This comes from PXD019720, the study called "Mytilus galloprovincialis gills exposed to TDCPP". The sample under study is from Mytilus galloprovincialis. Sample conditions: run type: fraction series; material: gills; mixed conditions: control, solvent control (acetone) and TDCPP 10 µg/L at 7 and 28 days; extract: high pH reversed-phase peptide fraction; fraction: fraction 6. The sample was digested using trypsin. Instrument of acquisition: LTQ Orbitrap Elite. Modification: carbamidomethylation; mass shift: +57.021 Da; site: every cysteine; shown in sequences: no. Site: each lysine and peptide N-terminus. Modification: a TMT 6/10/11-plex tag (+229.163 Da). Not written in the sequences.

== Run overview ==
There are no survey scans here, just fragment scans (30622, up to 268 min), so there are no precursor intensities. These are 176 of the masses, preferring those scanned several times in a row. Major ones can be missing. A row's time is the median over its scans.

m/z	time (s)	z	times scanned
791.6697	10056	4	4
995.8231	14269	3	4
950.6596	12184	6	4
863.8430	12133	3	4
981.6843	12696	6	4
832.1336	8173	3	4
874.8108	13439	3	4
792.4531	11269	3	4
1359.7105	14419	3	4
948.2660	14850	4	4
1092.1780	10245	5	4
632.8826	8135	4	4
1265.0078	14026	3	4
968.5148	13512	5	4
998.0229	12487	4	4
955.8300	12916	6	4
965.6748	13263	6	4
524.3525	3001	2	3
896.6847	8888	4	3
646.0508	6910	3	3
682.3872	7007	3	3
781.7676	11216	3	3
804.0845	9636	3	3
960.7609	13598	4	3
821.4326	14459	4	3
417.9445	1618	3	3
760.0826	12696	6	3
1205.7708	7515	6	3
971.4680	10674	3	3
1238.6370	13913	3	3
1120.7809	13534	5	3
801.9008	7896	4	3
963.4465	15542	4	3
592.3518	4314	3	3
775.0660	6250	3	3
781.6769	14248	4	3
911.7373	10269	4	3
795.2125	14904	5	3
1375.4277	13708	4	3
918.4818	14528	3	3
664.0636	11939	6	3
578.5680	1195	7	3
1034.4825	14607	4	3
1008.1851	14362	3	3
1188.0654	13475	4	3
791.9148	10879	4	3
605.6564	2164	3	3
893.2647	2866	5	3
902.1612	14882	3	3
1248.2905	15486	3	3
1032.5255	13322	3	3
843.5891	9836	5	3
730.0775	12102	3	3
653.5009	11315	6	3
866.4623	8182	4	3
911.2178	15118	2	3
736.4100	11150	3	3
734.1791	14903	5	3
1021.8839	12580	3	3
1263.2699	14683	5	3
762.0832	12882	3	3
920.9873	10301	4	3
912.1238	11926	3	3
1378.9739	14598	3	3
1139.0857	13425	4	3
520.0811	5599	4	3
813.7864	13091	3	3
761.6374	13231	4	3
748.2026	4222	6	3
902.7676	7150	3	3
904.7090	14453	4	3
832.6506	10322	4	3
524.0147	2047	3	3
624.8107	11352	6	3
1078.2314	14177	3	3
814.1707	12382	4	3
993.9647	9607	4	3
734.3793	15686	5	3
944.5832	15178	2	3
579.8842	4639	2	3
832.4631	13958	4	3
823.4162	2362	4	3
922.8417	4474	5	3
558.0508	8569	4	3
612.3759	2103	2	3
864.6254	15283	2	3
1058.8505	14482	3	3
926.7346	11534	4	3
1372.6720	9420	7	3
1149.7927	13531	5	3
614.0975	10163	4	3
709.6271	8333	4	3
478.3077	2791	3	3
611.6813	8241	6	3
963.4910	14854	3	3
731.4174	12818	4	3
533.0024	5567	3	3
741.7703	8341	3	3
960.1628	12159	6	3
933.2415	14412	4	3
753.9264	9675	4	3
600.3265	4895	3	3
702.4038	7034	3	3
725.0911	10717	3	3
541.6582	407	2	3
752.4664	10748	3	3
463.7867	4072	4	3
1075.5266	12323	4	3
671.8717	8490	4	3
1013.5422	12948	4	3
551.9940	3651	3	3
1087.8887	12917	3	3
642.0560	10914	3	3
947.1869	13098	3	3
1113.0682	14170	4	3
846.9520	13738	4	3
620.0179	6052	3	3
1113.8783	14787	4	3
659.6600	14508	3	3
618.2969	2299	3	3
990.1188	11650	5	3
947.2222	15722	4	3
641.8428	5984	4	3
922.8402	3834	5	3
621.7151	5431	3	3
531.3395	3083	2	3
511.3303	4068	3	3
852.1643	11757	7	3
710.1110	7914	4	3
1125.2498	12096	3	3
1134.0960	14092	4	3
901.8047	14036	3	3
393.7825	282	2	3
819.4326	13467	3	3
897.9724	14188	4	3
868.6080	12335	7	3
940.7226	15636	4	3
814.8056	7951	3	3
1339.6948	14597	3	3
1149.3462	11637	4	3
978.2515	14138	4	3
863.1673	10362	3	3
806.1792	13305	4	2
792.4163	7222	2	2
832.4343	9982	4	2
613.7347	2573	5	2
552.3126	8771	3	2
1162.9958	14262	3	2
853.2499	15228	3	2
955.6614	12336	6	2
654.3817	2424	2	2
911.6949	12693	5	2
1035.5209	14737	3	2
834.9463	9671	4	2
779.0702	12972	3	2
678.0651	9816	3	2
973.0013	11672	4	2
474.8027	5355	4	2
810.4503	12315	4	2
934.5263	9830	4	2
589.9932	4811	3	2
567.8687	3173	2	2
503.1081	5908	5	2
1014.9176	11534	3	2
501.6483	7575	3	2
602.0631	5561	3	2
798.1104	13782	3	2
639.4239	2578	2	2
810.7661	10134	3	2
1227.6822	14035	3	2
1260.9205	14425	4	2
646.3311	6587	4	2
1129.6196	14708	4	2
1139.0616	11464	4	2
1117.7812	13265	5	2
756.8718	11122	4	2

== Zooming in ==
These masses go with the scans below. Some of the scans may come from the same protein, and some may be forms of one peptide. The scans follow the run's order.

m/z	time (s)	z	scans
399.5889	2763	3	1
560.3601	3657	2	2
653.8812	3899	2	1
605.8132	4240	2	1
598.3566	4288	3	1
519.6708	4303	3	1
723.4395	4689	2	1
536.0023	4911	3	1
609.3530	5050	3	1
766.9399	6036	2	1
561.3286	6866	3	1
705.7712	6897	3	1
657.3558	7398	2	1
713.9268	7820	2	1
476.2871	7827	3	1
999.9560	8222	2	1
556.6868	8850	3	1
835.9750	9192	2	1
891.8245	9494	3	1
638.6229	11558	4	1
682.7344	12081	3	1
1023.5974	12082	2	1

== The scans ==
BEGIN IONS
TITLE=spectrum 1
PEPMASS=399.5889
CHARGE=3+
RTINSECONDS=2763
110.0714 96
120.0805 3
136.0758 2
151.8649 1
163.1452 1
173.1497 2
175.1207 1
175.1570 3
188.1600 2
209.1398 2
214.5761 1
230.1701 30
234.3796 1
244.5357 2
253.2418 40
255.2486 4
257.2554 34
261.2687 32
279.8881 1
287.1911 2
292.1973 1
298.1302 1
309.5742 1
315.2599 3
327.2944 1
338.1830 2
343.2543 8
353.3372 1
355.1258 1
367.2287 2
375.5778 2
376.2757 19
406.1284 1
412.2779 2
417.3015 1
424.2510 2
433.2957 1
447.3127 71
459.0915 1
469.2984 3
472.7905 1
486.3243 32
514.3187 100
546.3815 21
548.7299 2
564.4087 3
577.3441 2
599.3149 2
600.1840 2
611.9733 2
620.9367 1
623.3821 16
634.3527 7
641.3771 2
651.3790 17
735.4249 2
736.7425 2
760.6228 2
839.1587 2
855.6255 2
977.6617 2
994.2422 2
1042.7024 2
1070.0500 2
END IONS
Possible sequences:
1. LGNHVAK | moderate, 70%
2. another sequence or form | very weak, 30%
From: Uncharacterized protein (MGAL_10B014108, A0A8B6GID5), if the peptide is right
Annotated peaks:
* 110.0714 = immonium H
* 230.1701 = intact tag
* 315.2599 = a1
* 343.2543 = b1
* 376.2757 = y1
* 447.3127 = y2
* 486.3243 = a3
* 514.3187 = b3
* 546.3815 = y3
* 623.3821 = a4
* 634.3527 = b4-NH3
* 651.3790 = b4

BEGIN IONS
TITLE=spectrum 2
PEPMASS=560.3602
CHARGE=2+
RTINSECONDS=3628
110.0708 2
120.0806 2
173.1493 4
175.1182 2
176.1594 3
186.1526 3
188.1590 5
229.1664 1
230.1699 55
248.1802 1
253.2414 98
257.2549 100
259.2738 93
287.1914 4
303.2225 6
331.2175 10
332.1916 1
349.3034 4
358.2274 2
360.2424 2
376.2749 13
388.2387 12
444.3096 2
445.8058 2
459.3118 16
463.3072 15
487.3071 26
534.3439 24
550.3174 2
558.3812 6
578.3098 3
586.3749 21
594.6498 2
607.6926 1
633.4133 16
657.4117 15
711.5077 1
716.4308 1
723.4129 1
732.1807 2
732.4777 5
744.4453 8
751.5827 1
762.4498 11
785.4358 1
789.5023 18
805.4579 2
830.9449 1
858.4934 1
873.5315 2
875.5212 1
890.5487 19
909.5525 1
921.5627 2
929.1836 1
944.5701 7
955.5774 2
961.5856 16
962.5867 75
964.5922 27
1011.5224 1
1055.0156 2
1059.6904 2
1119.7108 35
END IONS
Possible sequences:
1. TGVVASK | very strong, 99%
From: Calponin-homology (CH) domain-containing protein (MGAL_10B092334B, A0A8B6CDM1)
Annotated peaks:
* 230.1699 = intact tag
* 303.2225 = a1
* 331.2175 = b1
* 358.2274 = y5-NH3(2+)
* 360.2424 = a2
* 376.2749 = y1
* 388.2387 = b2
* 459.3118 = a3
* 463.3072 = y2
* 487.3071 = b3
* 534.3439 = y3
* 558.3812 = a4
* 586.3749 = b4
* 633.4133 = y4
* 657.4117 = b5
* 732.4777 = y5
* 744.4453 = b6
* 789.5023 = y6
* 1119.7108 = precursor

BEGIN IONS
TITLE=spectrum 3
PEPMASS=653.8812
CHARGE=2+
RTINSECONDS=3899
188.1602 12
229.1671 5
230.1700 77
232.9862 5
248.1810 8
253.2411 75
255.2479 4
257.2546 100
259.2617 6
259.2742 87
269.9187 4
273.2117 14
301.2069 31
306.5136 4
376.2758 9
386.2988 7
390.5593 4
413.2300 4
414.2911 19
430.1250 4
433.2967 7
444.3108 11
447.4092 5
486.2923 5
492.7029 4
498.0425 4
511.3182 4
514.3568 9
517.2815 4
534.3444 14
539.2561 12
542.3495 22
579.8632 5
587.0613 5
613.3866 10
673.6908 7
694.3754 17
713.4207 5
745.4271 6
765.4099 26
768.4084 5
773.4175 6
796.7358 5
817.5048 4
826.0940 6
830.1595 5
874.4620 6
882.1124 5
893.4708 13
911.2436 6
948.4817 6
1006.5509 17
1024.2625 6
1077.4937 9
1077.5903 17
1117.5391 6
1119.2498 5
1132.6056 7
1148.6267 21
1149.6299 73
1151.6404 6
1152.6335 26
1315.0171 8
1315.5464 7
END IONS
Possible sequences:
1. AIQACTGK | very strong, 99%
From: Xylulokinase (MGAL_10B013952, A0A8B6FPX2)
Annotated peaks:
* 230.1700 = intact tag
* 273.2117 = a1
* 301.2069 = b1
* 376.2758 = y1
* 386.2988 = a2
* 414.2911 = b2
* 433.2967 = y2
* 514.3568 = a3
* 534.3444 = y3
* 542.3495 = b3
* 613.3866 = b4
* 694.3754 = y4
* 745.4271 = a5
* 765.4099 = y5
* 773.4175 = b5
* 874.4620 = b6
* 893.4708 = y6
* 1006.5509 = y7

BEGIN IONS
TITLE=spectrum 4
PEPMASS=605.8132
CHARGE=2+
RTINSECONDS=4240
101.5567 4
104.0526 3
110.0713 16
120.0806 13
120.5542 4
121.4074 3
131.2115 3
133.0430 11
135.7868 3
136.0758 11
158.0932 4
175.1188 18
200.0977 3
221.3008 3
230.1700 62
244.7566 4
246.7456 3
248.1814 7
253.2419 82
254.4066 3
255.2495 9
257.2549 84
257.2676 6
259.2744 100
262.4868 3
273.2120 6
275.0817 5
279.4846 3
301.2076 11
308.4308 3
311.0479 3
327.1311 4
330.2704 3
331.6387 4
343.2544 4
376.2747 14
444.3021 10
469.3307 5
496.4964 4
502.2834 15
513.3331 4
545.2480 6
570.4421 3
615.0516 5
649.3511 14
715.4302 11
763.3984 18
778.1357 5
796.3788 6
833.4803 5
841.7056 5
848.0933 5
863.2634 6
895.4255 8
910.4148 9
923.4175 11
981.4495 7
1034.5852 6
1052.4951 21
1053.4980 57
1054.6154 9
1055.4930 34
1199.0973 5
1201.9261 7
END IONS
Possible sequences:
1. ANSFNCIR | strong, 95%
From: GPR158/179 extracellular domain-containing protein (MGAL_10B009513, A0A8B6DC29)
Annotated peaks:
* 120.0806 = immonium F
* 133.0430 = immonium C(cam)
* 158.0932 = y1-NH3
* 175.1188 = y1
* 230.1700 = intact tag
* 273.2120 = a1
* 301.2076 = b1
* 502.2834 = b3
* 545.2480 = y4-NH3
* 649.3511 = b4
* 763.3984 = b5
* 796.3788 = y6
* 895.4255 = a6
* 910.4148 = y7
* 923.4175 = b6

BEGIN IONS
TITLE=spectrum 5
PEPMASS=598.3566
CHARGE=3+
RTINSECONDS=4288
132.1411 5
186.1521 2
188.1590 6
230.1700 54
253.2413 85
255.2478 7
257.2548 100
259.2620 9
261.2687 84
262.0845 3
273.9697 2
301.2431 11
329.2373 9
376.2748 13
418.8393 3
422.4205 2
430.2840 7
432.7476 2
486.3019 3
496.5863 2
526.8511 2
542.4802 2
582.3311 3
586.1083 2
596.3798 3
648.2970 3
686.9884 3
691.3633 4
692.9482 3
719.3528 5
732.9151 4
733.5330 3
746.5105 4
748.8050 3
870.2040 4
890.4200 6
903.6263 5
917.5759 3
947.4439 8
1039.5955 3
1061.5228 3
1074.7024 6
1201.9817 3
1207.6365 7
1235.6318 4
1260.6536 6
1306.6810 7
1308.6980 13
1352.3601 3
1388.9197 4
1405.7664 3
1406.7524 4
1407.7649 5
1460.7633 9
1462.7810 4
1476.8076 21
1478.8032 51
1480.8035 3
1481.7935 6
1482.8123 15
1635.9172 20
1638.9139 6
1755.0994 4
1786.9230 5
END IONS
Possible sequences:
1. VTCEGNGLKK | strong, 90%
From: Calponin-homology (CH) domain-containing protein (MGAL_10B092334B, A0A8B6CDM1)
Annotated peaks:
* 230.1700 = intact tag
* 301.2431 = a1
* 329.2373 = b1
* 376.2748 = y1
* 430.2840 = b2
* 691.3633 = a4
* 719.3528 = b4
* 732.9151 = y9(2+)
* 733.5330 = y2
* 890.4200 = b6
* 903.6263 = y4
* 947.4439 = b7
* 1074.7024 = y6

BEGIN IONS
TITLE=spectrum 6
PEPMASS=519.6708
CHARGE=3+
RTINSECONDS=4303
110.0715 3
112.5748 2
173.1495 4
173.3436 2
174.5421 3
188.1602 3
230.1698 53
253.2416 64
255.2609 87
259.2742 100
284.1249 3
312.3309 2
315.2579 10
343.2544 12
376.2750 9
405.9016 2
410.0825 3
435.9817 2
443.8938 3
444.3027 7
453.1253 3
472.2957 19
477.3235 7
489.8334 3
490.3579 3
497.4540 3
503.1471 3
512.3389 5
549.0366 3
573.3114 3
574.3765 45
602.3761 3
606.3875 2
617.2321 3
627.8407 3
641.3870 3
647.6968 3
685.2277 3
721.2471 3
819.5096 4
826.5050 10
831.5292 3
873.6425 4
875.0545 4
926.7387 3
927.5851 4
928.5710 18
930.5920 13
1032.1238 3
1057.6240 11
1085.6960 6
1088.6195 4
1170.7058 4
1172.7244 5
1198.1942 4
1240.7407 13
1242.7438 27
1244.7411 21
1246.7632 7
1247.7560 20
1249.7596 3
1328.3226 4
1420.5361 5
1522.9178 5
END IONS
Possible sequences:
1. IEPGKPTK | strong, 95%
From: Calponin-homology (CH) domain-containing protein (MGAL_10B092334B, A0A8B6CDM1)
Annotated peaks:
* 230.1698 = intact tag
* 315.2579 = a1
* 343.2544 = b1
* 376.2750 = y1
* 444.3027 = a2
* 472.2957 = b2
* 477.3235 = y2
* 574.3765 = y3

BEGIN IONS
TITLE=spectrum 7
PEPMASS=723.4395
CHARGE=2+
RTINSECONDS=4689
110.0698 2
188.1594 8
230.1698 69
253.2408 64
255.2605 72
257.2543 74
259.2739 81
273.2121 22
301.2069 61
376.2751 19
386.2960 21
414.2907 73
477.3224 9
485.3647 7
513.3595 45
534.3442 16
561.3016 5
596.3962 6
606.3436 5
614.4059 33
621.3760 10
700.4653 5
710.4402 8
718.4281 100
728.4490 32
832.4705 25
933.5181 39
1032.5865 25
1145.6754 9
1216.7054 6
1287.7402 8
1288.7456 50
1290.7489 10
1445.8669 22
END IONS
Possible sequences:
1. AIVTNPSGTK | very strong, 99%
From: Calponin-homology (CH) domain-containing protein (MGAL_10B092334B, A0A8B6CDM1)
Annotated peaks:
* 230.1698 = intact tag
* 273.2121 = a1
* 301.2069 = b1
* 376.2751 = y1
* 386.2960 = a2
* 414.2907 = b2
* 477.3224 = y2
* 485.3647 = a3
* 513.3595 = b3
* 534.3442 = y3
* 596.3962 = b4-H2O
* 614.4059 = b4
* 621.3760 = y4
* 710.4402 = b5-H2O
* 718.4281 = y5
* 728.4490 = b5
* 832.4705 = y6
* 933.5181 = y7
* 1032.5865 = y8
* 1145.6754 = y9
* 1445.8669 = precursor

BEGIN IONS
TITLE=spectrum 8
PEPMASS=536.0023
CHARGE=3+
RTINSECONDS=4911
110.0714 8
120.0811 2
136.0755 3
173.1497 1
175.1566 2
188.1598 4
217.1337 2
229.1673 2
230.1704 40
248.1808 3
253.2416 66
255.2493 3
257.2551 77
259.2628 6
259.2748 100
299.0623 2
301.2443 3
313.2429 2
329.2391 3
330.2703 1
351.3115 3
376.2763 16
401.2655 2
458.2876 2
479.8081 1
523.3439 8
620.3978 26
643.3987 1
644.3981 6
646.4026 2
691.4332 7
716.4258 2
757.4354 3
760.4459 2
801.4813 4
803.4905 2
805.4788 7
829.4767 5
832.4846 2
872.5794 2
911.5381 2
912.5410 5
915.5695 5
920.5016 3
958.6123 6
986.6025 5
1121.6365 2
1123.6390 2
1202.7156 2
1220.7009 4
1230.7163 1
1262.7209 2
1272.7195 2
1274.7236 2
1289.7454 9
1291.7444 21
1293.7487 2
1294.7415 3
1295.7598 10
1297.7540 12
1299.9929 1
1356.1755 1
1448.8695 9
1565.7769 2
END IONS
Possible sequences:
1. VKDNAPFK | very strong, 99%
From: Calponin-homology (CH) domain-containing protein (MGAL_10B092334B, A0A8B6CDM1)
Annotated peaks:
* 120.0811 = immonium F
* 230.1704 = intact tag
* 301.2443 = a1
* 329.2391 = b1
* 376.2763 = y1
* 401.2655 = b3(2+)
* 458.2876 = b4(2+)
* 523.3439 = y2
* 620.3978 = y3
* 691.4332 = y4
* 805.4788 = y5
* 915.5695 = b4
* 920.5016 = y6
* 958.6123 = a5
* 986.6025 = b5
* 1230.7163 = b7

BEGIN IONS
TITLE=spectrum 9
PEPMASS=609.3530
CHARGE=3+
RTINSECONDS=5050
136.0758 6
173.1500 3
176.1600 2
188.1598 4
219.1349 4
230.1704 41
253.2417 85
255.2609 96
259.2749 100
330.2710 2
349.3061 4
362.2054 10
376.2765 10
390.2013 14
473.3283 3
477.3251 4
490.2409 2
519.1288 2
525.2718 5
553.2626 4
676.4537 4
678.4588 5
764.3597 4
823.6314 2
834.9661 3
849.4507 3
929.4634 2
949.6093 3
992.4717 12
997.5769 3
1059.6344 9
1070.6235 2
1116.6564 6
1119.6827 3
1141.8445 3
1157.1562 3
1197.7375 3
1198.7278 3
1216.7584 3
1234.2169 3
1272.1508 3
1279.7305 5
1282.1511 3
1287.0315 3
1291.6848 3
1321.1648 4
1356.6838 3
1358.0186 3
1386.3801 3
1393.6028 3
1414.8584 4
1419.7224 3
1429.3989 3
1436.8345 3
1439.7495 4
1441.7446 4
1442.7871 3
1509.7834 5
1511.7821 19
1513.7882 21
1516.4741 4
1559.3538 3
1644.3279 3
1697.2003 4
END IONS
Possible sequences:
1. CYGPGLDKTK | strong, 90%
From: Calponin-homology (CH) domain-containing protein (MGAL_10B092334B, A0A8B6CDM1)
Annotated peaks:
* 136.0758 = immonium Y
* 230.1704 = intact tag
* 362.2054 = a1
* 376.2765 = y1
* 390.2013 = b1
* 477.3251 = y2
* 525.2718 = a2
* 553.2626 = b2
* 764.3597 = b5
* 949.6093 = y4
* 992.4717 = b7
* 1216.7584 = y7

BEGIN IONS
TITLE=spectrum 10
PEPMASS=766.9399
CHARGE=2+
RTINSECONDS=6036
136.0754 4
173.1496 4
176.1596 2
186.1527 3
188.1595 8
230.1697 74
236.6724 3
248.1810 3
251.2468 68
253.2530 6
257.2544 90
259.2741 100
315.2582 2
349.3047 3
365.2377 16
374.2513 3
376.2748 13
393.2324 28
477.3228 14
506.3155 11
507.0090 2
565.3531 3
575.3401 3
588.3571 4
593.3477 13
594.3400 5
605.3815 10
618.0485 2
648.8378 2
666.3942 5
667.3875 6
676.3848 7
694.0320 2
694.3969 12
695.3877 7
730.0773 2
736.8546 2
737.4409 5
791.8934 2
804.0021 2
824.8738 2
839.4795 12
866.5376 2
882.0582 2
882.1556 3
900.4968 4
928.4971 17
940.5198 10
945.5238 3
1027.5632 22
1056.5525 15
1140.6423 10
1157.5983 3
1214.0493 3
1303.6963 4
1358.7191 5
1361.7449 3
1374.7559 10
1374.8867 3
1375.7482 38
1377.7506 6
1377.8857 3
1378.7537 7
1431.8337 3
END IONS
Possible sequences:
1. YLSTAYQTK | very strong, 99%
From: CLIC N-terminal domain-containing protein (MGAL_10B092320A, A0A8B6C045)
Annotated peaks:
* 136.0754 = immonium Y
* 230.1697 = intact tag
* 365.2377 = a1
* 376.2748 = y1
* 393.2324 = b1
* 477.3228 = y2
* 506.3155 = b2
* 565.3531 = a3
* 575.3401 = b3-H2O
* 588.3571 = y3-NH3
* 593.3477 = b3
* 605.3815 = y3
* 676.3848 = b4-H2O
* 694.3969 = b4
* 839.4795 = y5
* 900.4968 = a6
* 928.4971 = b6
* 940.5198 = y6
* 1027.5632 = y7
* 1056.5525 = b7
* 1140.6423 = y8
* 1157.5983 = b8

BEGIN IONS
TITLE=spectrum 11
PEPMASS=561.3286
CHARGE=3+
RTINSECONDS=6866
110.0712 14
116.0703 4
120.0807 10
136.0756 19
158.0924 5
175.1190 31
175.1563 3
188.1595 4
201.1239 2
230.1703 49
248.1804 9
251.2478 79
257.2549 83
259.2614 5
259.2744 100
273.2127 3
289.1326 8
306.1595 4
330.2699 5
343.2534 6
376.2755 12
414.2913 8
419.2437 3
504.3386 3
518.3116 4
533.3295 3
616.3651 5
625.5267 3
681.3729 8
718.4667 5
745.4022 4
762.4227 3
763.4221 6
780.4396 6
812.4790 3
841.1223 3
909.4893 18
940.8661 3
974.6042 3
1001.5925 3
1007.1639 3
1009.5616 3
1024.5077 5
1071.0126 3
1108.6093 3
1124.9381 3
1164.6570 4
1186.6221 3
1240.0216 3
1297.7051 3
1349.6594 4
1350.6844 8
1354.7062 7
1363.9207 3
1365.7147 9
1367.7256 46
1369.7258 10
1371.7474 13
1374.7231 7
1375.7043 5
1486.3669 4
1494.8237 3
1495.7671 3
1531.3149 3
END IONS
Possible sequences:
1. AKDEVYVLMR | very strong, 99%
From: DUF1330 domain-containing protein (MGAL_10B028716, A0A8B6EC95)
Annotated peaks:
* 136.0756 = immonium Y
* 158.0924 = y1-NH3
* 175.1190 = y1
* 230.1703 = intact tag
* 273.2127 = a1
* 289.1326 = y2-NH3
* 306.1595 = y2
* 419.2437 = y3
* 518.3116 = y4
* 681.3729 = y5
* 763.4221 = y6-NH3
* 780.4396 = y6
* 909.4893 = y7
* 1001.5925 = b5
* 1024.5077 = y8
* 1164.6570 = b6

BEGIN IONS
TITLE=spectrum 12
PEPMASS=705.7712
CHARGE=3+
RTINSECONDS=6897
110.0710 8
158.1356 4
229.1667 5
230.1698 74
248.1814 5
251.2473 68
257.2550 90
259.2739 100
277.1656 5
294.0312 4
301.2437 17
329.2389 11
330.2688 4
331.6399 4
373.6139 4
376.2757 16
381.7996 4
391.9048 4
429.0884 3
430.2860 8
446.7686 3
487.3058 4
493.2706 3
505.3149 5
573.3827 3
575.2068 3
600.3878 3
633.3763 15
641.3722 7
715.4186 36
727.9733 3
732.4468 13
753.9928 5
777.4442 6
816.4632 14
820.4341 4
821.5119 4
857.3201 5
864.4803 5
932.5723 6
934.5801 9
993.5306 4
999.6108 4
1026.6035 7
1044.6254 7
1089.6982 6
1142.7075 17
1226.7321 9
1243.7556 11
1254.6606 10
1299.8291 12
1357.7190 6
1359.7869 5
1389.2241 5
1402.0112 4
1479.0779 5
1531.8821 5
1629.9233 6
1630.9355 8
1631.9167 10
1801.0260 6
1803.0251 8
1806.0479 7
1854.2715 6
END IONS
Possible sequences:
1. VTGLDTPIKVQEK | very strong, 99%
From: Calponin-homology (CH) domain-containing protein (MGAL_10B092334B, A0A8B6CDM1)
Annotated peaks:
* 230.1698 = intact tag
* 301.2437 = a1
* 329.2389 = b1
* 376.2757 = y1
* 430.2860 = b2
* 487.3058 = b3
* 505.3149 = y2
* 600.3878 = b4
* 633.3763 = y3
* 715.4186 = b5
* 732.4468 = y4
* 816.4632 = b6
* 1026.6035 = b8
* 1089.6982 = y5
* 1299.8291 = y7

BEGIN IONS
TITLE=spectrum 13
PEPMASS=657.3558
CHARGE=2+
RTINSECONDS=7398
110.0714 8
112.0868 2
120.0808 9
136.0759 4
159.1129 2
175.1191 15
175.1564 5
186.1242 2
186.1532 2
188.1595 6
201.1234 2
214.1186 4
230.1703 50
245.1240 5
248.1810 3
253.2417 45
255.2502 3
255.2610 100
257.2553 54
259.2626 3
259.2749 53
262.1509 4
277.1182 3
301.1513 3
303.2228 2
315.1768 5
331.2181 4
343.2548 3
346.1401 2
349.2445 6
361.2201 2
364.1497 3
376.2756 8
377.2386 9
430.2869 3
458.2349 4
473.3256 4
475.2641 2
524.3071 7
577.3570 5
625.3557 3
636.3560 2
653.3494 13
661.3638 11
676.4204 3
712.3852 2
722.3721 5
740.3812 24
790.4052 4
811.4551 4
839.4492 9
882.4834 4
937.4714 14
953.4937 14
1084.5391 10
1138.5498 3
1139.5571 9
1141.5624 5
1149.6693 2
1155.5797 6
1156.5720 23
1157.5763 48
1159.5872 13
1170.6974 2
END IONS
Possible sequences:
1. FFESVNVSR | very strong, 99%
From: CLIC N-terminal domain-containing protein (MGAL_10B092320A, A0A8B6C045)
Annotated peaks:
* 112.0868 = immonium R-NH3
* 120.0808 = immonium F
* 175.1191 = y1
* 230.1703 = intact tag
* 245.1240 = y2-NH3
* 262.1509 = y2
* 301.1513 = SVN internal
* 346.1401 = FES-H2O internal
* 349.2445 = a1
* 361.2201 = y3
* 364.1497 = FES internal
* 377.2386 = b1
* 458.2349 = y4-NH3
* 475.2641 = y4
* 524.3071 = b2
* 625.3557 = a3
* 653.3494 = b3
* 661.3638 = y6
* 712.3852 = a4
* 722.3721 = b4-H2O
* 740.3812 = b4
* 790.4052 = y7
* 811.4551 = a5
* 839.4492 = b5
* 937.4714 = y8
* 953.4937 = b6

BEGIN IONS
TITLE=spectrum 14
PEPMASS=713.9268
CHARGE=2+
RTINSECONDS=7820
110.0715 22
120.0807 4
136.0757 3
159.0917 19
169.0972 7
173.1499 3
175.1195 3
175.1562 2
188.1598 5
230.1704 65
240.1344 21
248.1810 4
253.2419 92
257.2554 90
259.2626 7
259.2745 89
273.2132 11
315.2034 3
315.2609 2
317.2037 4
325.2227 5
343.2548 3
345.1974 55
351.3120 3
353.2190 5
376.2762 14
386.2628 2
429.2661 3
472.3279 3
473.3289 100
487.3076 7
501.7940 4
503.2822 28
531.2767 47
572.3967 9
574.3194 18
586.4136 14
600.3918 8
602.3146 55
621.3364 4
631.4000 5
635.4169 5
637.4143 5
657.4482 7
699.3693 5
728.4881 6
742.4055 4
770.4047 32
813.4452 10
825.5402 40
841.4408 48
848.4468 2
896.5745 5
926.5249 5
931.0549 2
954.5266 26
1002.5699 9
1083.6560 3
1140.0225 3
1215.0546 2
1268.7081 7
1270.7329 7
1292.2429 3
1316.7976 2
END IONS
Possible sequences:
1. DWAPAALPK | very strong, 99%
From: Microsomal glutathione S-transferase 1 (MGAL_10B077036, A0A8B6FGX3)
Annotated peaks:
* 159.0917 = immonium W
* 169.0972 = AP internal
* 230.1704 = intact tag
* 240.1344 = APA internal
* 317.2037 = a1
* 345.1974 = b1
* 353.2190 = PAAL internal
* 376.2762 = y1
* 473.3289 = y2
* 503.2822 = a2
* 531.2767 = b2
* 574.3194 = a3
* 586.4136 = y3
* 602.3146 = b3
* 657.4482 = y4
* 699.3693 = b4
* 728.4881 = y5
* 742.4055 = a5
* 770.4047 = b5
* 813.4452 = a6
* 825.5402 = y6
* 841.4408 = b6
* 896.5745 = y7
* 926.5249 = a7
* 954.5266 = b7

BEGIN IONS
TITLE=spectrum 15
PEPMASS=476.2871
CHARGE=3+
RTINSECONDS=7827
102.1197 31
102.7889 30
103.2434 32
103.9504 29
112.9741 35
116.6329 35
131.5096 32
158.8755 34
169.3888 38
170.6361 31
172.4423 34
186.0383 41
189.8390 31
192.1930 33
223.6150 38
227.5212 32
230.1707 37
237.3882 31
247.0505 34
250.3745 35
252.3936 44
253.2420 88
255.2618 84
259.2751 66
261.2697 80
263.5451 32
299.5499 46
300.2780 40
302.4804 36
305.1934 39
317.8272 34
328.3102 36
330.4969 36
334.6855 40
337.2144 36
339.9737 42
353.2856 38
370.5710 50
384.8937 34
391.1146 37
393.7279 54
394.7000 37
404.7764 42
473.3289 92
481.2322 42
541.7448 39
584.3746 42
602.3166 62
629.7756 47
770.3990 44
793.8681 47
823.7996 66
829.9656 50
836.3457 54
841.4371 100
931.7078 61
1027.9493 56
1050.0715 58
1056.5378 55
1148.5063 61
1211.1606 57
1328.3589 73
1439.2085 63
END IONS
The same neutral mass as scan 14, at another charge and at about the same time. The peaks in common include scan 14's b3, b5, b6 and y2.
Possible sequences:
1. DWAPAALPK | strong, 90%
From: Microsomal glutathione S-transferase 1 (MGAL_10B077036, A0A8B6FGX3)
Annotated peaks:
* 230.1707 = intact tag
* 473.3289 = y2
* 602.3166 = b3
* 770.3990 = b5
* 841.4371 = b6

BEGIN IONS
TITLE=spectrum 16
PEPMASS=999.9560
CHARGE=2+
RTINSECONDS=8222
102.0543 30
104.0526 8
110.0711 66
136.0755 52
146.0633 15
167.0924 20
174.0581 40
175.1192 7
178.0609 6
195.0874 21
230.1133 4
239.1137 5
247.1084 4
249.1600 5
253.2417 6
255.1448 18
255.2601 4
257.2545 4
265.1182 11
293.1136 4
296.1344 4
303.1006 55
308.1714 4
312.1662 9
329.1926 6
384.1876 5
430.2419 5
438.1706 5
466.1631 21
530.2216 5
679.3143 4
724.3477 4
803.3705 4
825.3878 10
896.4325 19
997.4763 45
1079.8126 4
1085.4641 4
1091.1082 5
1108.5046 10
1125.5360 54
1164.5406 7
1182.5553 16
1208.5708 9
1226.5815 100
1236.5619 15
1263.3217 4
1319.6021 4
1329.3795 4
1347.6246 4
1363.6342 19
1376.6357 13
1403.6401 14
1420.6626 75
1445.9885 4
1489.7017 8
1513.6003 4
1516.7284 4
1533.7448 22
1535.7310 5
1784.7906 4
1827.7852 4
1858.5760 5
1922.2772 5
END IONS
Possible sequences: no confident match

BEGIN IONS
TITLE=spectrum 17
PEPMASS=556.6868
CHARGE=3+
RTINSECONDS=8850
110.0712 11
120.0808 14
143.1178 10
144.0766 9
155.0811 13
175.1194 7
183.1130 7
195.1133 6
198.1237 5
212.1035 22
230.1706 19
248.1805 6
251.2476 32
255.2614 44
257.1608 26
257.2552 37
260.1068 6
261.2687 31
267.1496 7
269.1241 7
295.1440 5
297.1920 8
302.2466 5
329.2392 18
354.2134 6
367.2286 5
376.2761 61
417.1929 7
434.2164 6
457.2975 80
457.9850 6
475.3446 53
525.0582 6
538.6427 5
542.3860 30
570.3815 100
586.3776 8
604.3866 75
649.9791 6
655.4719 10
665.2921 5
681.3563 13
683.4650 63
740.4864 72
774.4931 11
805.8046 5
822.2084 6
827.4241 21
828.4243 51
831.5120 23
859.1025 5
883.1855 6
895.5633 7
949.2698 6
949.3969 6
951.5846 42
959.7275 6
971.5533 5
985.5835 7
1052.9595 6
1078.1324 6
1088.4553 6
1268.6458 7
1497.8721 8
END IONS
Possible sequences:
1. VQIIGPGGIEVK | very strong, 99%
From: Calponin-homology (CH) domain-containing protein (MGAL_10B092334B, A0A8B6CDM1)
Annotated peaks:
* 155.0811 = GP internal
* 212.1035 = GPG internal
* 230.1706 = intact tag
* 269.1241 = GPGG internal
* 329.2392 = b1
* 376.2761 = y1
* 457.2975 = b2
* 475.3446 = y2
* 542.3860 = a3
* 570.3815 = b3
* 586.3776 = y3-H2O
* 604.3866 = y3
* 655.4719 = a4
* 683.4650 = b4
* 740.4864 = b5
* 774.4931 = y5
* 831.5120 = y6
* 951.5846 = b8
* 985.5835 = y8

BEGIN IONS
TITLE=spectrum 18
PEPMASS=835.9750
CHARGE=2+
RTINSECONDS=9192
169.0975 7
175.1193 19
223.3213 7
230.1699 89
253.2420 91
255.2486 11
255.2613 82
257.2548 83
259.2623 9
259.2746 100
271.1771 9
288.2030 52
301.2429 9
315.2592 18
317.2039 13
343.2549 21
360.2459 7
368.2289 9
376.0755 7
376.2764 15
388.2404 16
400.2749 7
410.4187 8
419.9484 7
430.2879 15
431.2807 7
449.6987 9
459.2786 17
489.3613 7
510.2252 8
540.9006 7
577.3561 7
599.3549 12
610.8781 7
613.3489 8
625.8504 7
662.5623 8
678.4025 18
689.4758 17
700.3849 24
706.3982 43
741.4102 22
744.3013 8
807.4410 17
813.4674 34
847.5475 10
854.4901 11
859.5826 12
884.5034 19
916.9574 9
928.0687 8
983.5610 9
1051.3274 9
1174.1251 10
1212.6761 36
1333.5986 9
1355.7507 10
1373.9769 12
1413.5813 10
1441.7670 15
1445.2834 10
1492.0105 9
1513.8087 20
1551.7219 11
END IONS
Possible sequences:
1. SAAPGAGLFAPVDLR | very strong, 99%
From: Calponin-homology (CH) domain-containing protein (MGAL_10B092334B, A0A8B6CDM1)
Annotated peaks:
* 175.1193 = y1
* 230.1699 = intact tag
* 271.1771 = y2-NH3
* 288.2030 = y2
* 317.2039 = b1
* 360.2459 = a2
* 388.2404 = b2
* 431.2807 = a3
* 459.2786 = b3
* 599.3549 = y5
* 613.3489 = b5
* 741.4102 = b7
* 854.4901 = b8
* 983.5610 = b9-H2O
* 1212.6761 = y12

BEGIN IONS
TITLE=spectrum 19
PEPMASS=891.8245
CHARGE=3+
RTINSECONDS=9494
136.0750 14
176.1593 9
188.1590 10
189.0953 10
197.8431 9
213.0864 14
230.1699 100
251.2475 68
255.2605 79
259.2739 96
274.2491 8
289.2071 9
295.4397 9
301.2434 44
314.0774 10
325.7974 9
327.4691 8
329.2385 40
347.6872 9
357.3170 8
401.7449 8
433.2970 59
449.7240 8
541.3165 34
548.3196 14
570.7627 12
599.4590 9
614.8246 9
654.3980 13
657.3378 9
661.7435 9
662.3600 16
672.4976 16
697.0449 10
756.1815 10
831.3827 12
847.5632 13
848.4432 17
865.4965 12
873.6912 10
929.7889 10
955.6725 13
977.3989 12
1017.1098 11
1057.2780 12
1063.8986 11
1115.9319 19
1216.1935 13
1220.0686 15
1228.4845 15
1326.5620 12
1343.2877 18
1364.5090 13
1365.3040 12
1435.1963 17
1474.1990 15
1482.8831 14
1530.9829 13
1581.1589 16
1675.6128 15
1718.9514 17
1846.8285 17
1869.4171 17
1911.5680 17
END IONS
Possible sequences:
1. VPDIPIKNFNNDWNN[Deamidated]GK | very strong, 99%
From: Calponin-homology (CH) domain-containing protein (MGAL_10B092334B, A0A8B6CDM1)
Annotated peaks:
* 230.1699 = intact tag
* 301.2434 = a1
* 329.2385 = b1
* 433.2970 = y2
* 541.3165 = b3
* 548.3196 = y3
* 654.3980 = b4
* 662.3600 = y4
* 848.4432 = y5
* 1482.8831 = b9

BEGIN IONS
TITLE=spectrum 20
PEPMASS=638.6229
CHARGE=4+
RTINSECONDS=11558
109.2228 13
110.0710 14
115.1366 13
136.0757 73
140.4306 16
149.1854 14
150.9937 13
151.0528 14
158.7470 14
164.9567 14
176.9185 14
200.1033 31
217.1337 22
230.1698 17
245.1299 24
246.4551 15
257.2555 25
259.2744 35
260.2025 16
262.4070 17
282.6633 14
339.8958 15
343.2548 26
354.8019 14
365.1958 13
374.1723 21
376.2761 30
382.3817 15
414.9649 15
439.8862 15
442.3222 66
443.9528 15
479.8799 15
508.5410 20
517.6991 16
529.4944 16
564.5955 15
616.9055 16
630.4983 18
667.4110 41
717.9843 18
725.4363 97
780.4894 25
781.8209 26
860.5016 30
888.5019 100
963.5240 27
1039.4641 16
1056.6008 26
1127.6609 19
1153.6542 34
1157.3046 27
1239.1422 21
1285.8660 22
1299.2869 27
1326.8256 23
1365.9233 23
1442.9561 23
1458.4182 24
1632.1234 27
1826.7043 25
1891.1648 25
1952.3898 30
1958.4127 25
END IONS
Possible sequences:
1. LVPEGYIAQVVPFELGPHK | very strong, 99%
From: Calponin-homology (CH) domain-containing protein (MGAL_10B092334B, A0A8B6CDM1)
Annotated peaks:
* 110.0710 = immonium H
* 136.0757 = immonium Y
* 230.1698 = intact tag
* 343.2548 = b1
* 374.1723 = PFE internal
* 376.2761 = y1
* 442.3222 = b2
* 667.4110 = y4
* 725.4363 = b5
* 780.4894 = y5
* 860.5016 = a6
* 888.5019 = b6
* 1056.6008 = y7
* 1153.6542 = y8

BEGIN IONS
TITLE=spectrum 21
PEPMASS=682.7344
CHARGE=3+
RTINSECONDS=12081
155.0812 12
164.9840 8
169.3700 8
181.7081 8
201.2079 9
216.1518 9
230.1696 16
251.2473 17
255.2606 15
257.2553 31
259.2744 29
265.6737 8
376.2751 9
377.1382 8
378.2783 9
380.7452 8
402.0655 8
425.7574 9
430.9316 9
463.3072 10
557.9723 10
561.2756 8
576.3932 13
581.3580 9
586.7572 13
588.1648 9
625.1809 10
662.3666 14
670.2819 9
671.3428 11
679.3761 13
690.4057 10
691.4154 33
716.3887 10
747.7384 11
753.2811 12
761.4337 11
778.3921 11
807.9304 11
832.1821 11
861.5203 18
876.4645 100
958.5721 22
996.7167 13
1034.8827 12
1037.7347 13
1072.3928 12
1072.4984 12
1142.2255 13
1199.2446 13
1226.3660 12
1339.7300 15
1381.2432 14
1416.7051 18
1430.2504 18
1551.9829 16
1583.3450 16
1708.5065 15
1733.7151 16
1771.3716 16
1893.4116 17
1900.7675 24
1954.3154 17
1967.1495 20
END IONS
Possible sequences:
1. SPFTVDVIPGIDLSK | very strong, 99%
From: Calponin-homology (CH) domain-containing protein (MGAL_10B092334B, A0A8B6CDM1)
Annotated peaks:
* 230.1696 = intact tag
* 376.2751 = y1
* 463.3072 = y2
* 576.3932 = y3
* 662.3666 = b4
* 691.4154 = y4
* 761.4337 = b5
* 861.5203 = y6
* 876.4645 = b6
* 958.5721 = y7

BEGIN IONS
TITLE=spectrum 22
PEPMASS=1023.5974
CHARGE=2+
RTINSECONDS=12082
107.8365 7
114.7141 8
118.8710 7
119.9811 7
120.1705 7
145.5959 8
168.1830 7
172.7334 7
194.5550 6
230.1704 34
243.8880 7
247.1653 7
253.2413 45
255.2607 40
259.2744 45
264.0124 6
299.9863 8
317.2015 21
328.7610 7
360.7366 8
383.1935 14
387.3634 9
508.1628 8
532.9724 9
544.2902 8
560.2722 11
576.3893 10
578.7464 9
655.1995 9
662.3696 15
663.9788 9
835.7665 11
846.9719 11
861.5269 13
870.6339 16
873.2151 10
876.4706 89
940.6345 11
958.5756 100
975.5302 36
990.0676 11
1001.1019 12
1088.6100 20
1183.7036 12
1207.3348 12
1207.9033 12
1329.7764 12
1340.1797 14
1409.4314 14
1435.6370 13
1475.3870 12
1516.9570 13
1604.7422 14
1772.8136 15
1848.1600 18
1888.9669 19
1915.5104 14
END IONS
Same neutral mass as scan 21, at another charge and at about the same time. Shared peaks include that scan's b4, b6, y3, y6 and y7.
Possible sequences:
1. SPFTVDVIPGIDLSK | very strong, 99%
From: Calponin-homology (CH) domain-containing protein (MGAL_10B092334B, A0A8B6CDM1)
Annotated peaks:
* 230.1704 = intact tag
* 317.2015 = b1
* 383.1935 = PGID internal
* 560.2722 = PFTVD internal
* 576.3893 = y3
* 662.3696 = b4
* 861.5269 = y6
* 876.4706 = b6
* 958.5756 = y7
* 975.5302 = b7
* 1088.6100 = b8

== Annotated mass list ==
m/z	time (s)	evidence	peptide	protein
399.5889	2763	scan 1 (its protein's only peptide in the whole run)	LGNHVAK (uncertain)	Uncharacterized protein (A0A8B6GID5), if the peptide is right (rests on one peptide)
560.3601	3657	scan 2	TGVVASK	Calponin-homology (CH) domain-containing protein (A0A8B6CDM1)
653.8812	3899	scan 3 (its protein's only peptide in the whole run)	AIQACTGK	Xylulokinase (A0A8B6FPX2) (rests on one peptide)
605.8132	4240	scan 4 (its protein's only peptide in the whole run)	ANSFNCIR	GPR158/179 extracellular domain-containing protein (A0A8B6DC29) (rests on one peptide)
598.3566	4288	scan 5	VTCEGNGLKK	Calponin-homology (CH) domain-containing protein (A0A8B6CDM1)
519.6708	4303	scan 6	IEPGKPTK	Calponin-homology (CH) domain-containing protein (A0A8B6CDM1)
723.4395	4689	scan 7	AIVTNPSGTK	Calponin-homology (CH) domain-containing protein (A0A8B6CDM1)
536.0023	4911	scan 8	VKDNAPFK	Calponin-homology (CH) domain-containing protein (A0A8B6CDM1)
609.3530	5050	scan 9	CYGPGLDKTK	Calponin-homology (CH) domain-containing protein (A0A8B6CDM1)
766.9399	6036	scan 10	YLSTAYQTK	CLIC N-terminal domain-containing protein (A0A8B6C045)
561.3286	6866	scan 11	AKDEVYVLMR	DUF1330 domain-containing protein (A0A8B6EC95)
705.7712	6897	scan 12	VTGLDTPIKVQEK	Calponin-homology (CH) domain-containing protein (A0A8B6CDM1)
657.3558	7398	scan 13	FFESVNVSR	CLIC N-terminal domain-containing protein (A0A8B6C045)
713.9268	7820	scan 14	DWAPAALPK	Microsomal glutathione S-transferase 1 (A0A8B6FGX3)
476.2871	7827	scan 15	DWAPAALPK	Microsomal glutathione S-transferase 1 (A0A8B6FGX3)
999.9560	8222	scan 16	unknown	-
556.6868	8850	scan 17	VQIIGPGGIEVK	Calponin-homology (CH) domain-containing protein (A0A8B6CDM1)
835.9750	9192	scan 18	SAAPGAGLFAPVDLR	Calponin-homology (CH) domain-containing protein (A0A8B6CDM1)
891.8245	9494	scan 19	VPDIPIKNFNNDWNN[Deamidated]GK	Calponin-homology (CH) domain-containing protein (A0A8B6CDM1)
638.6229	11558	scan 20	LVPEGYIAQVVPFELGPHK	Calponin-homology (CH) domain-containing protein (A0A8B6CDM1)
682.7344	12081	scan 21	SPFTVDVIPGIDLSK	Calponin-homology (CH) domain-containing protein (A0A8B6CDM1)
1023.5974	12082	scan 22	SPFTVDVIPGIDLSK	Calponin-homology (CH) domain-containing protein (A0A8B6CDM1)

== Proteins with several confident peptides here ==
- Scans 2, 5, 6, 7, 8, 9, 12, 17, 18, 19, 20, 21 and 22: 12 peptides of Calponin-homology (CH) domain-containing protein (MGAL_10B092334B, A0A8B6CDM1). These scans cover residues 30-46, 244-250, 351-358, 371-382, 993-1007, 1105-1117, 1247-1265, 1377-1384, 1426-1435, 1584-1593, 1891-1905 and 2643-2652 of its 2730 residues.
- Scans 10 and 13: 2 peptides of CLIC N-terminal domain-containing protein (MGAL_10B092320A, A0A8B6C045). These scans cover residues 109-117 and 215-223 of its 278 residues.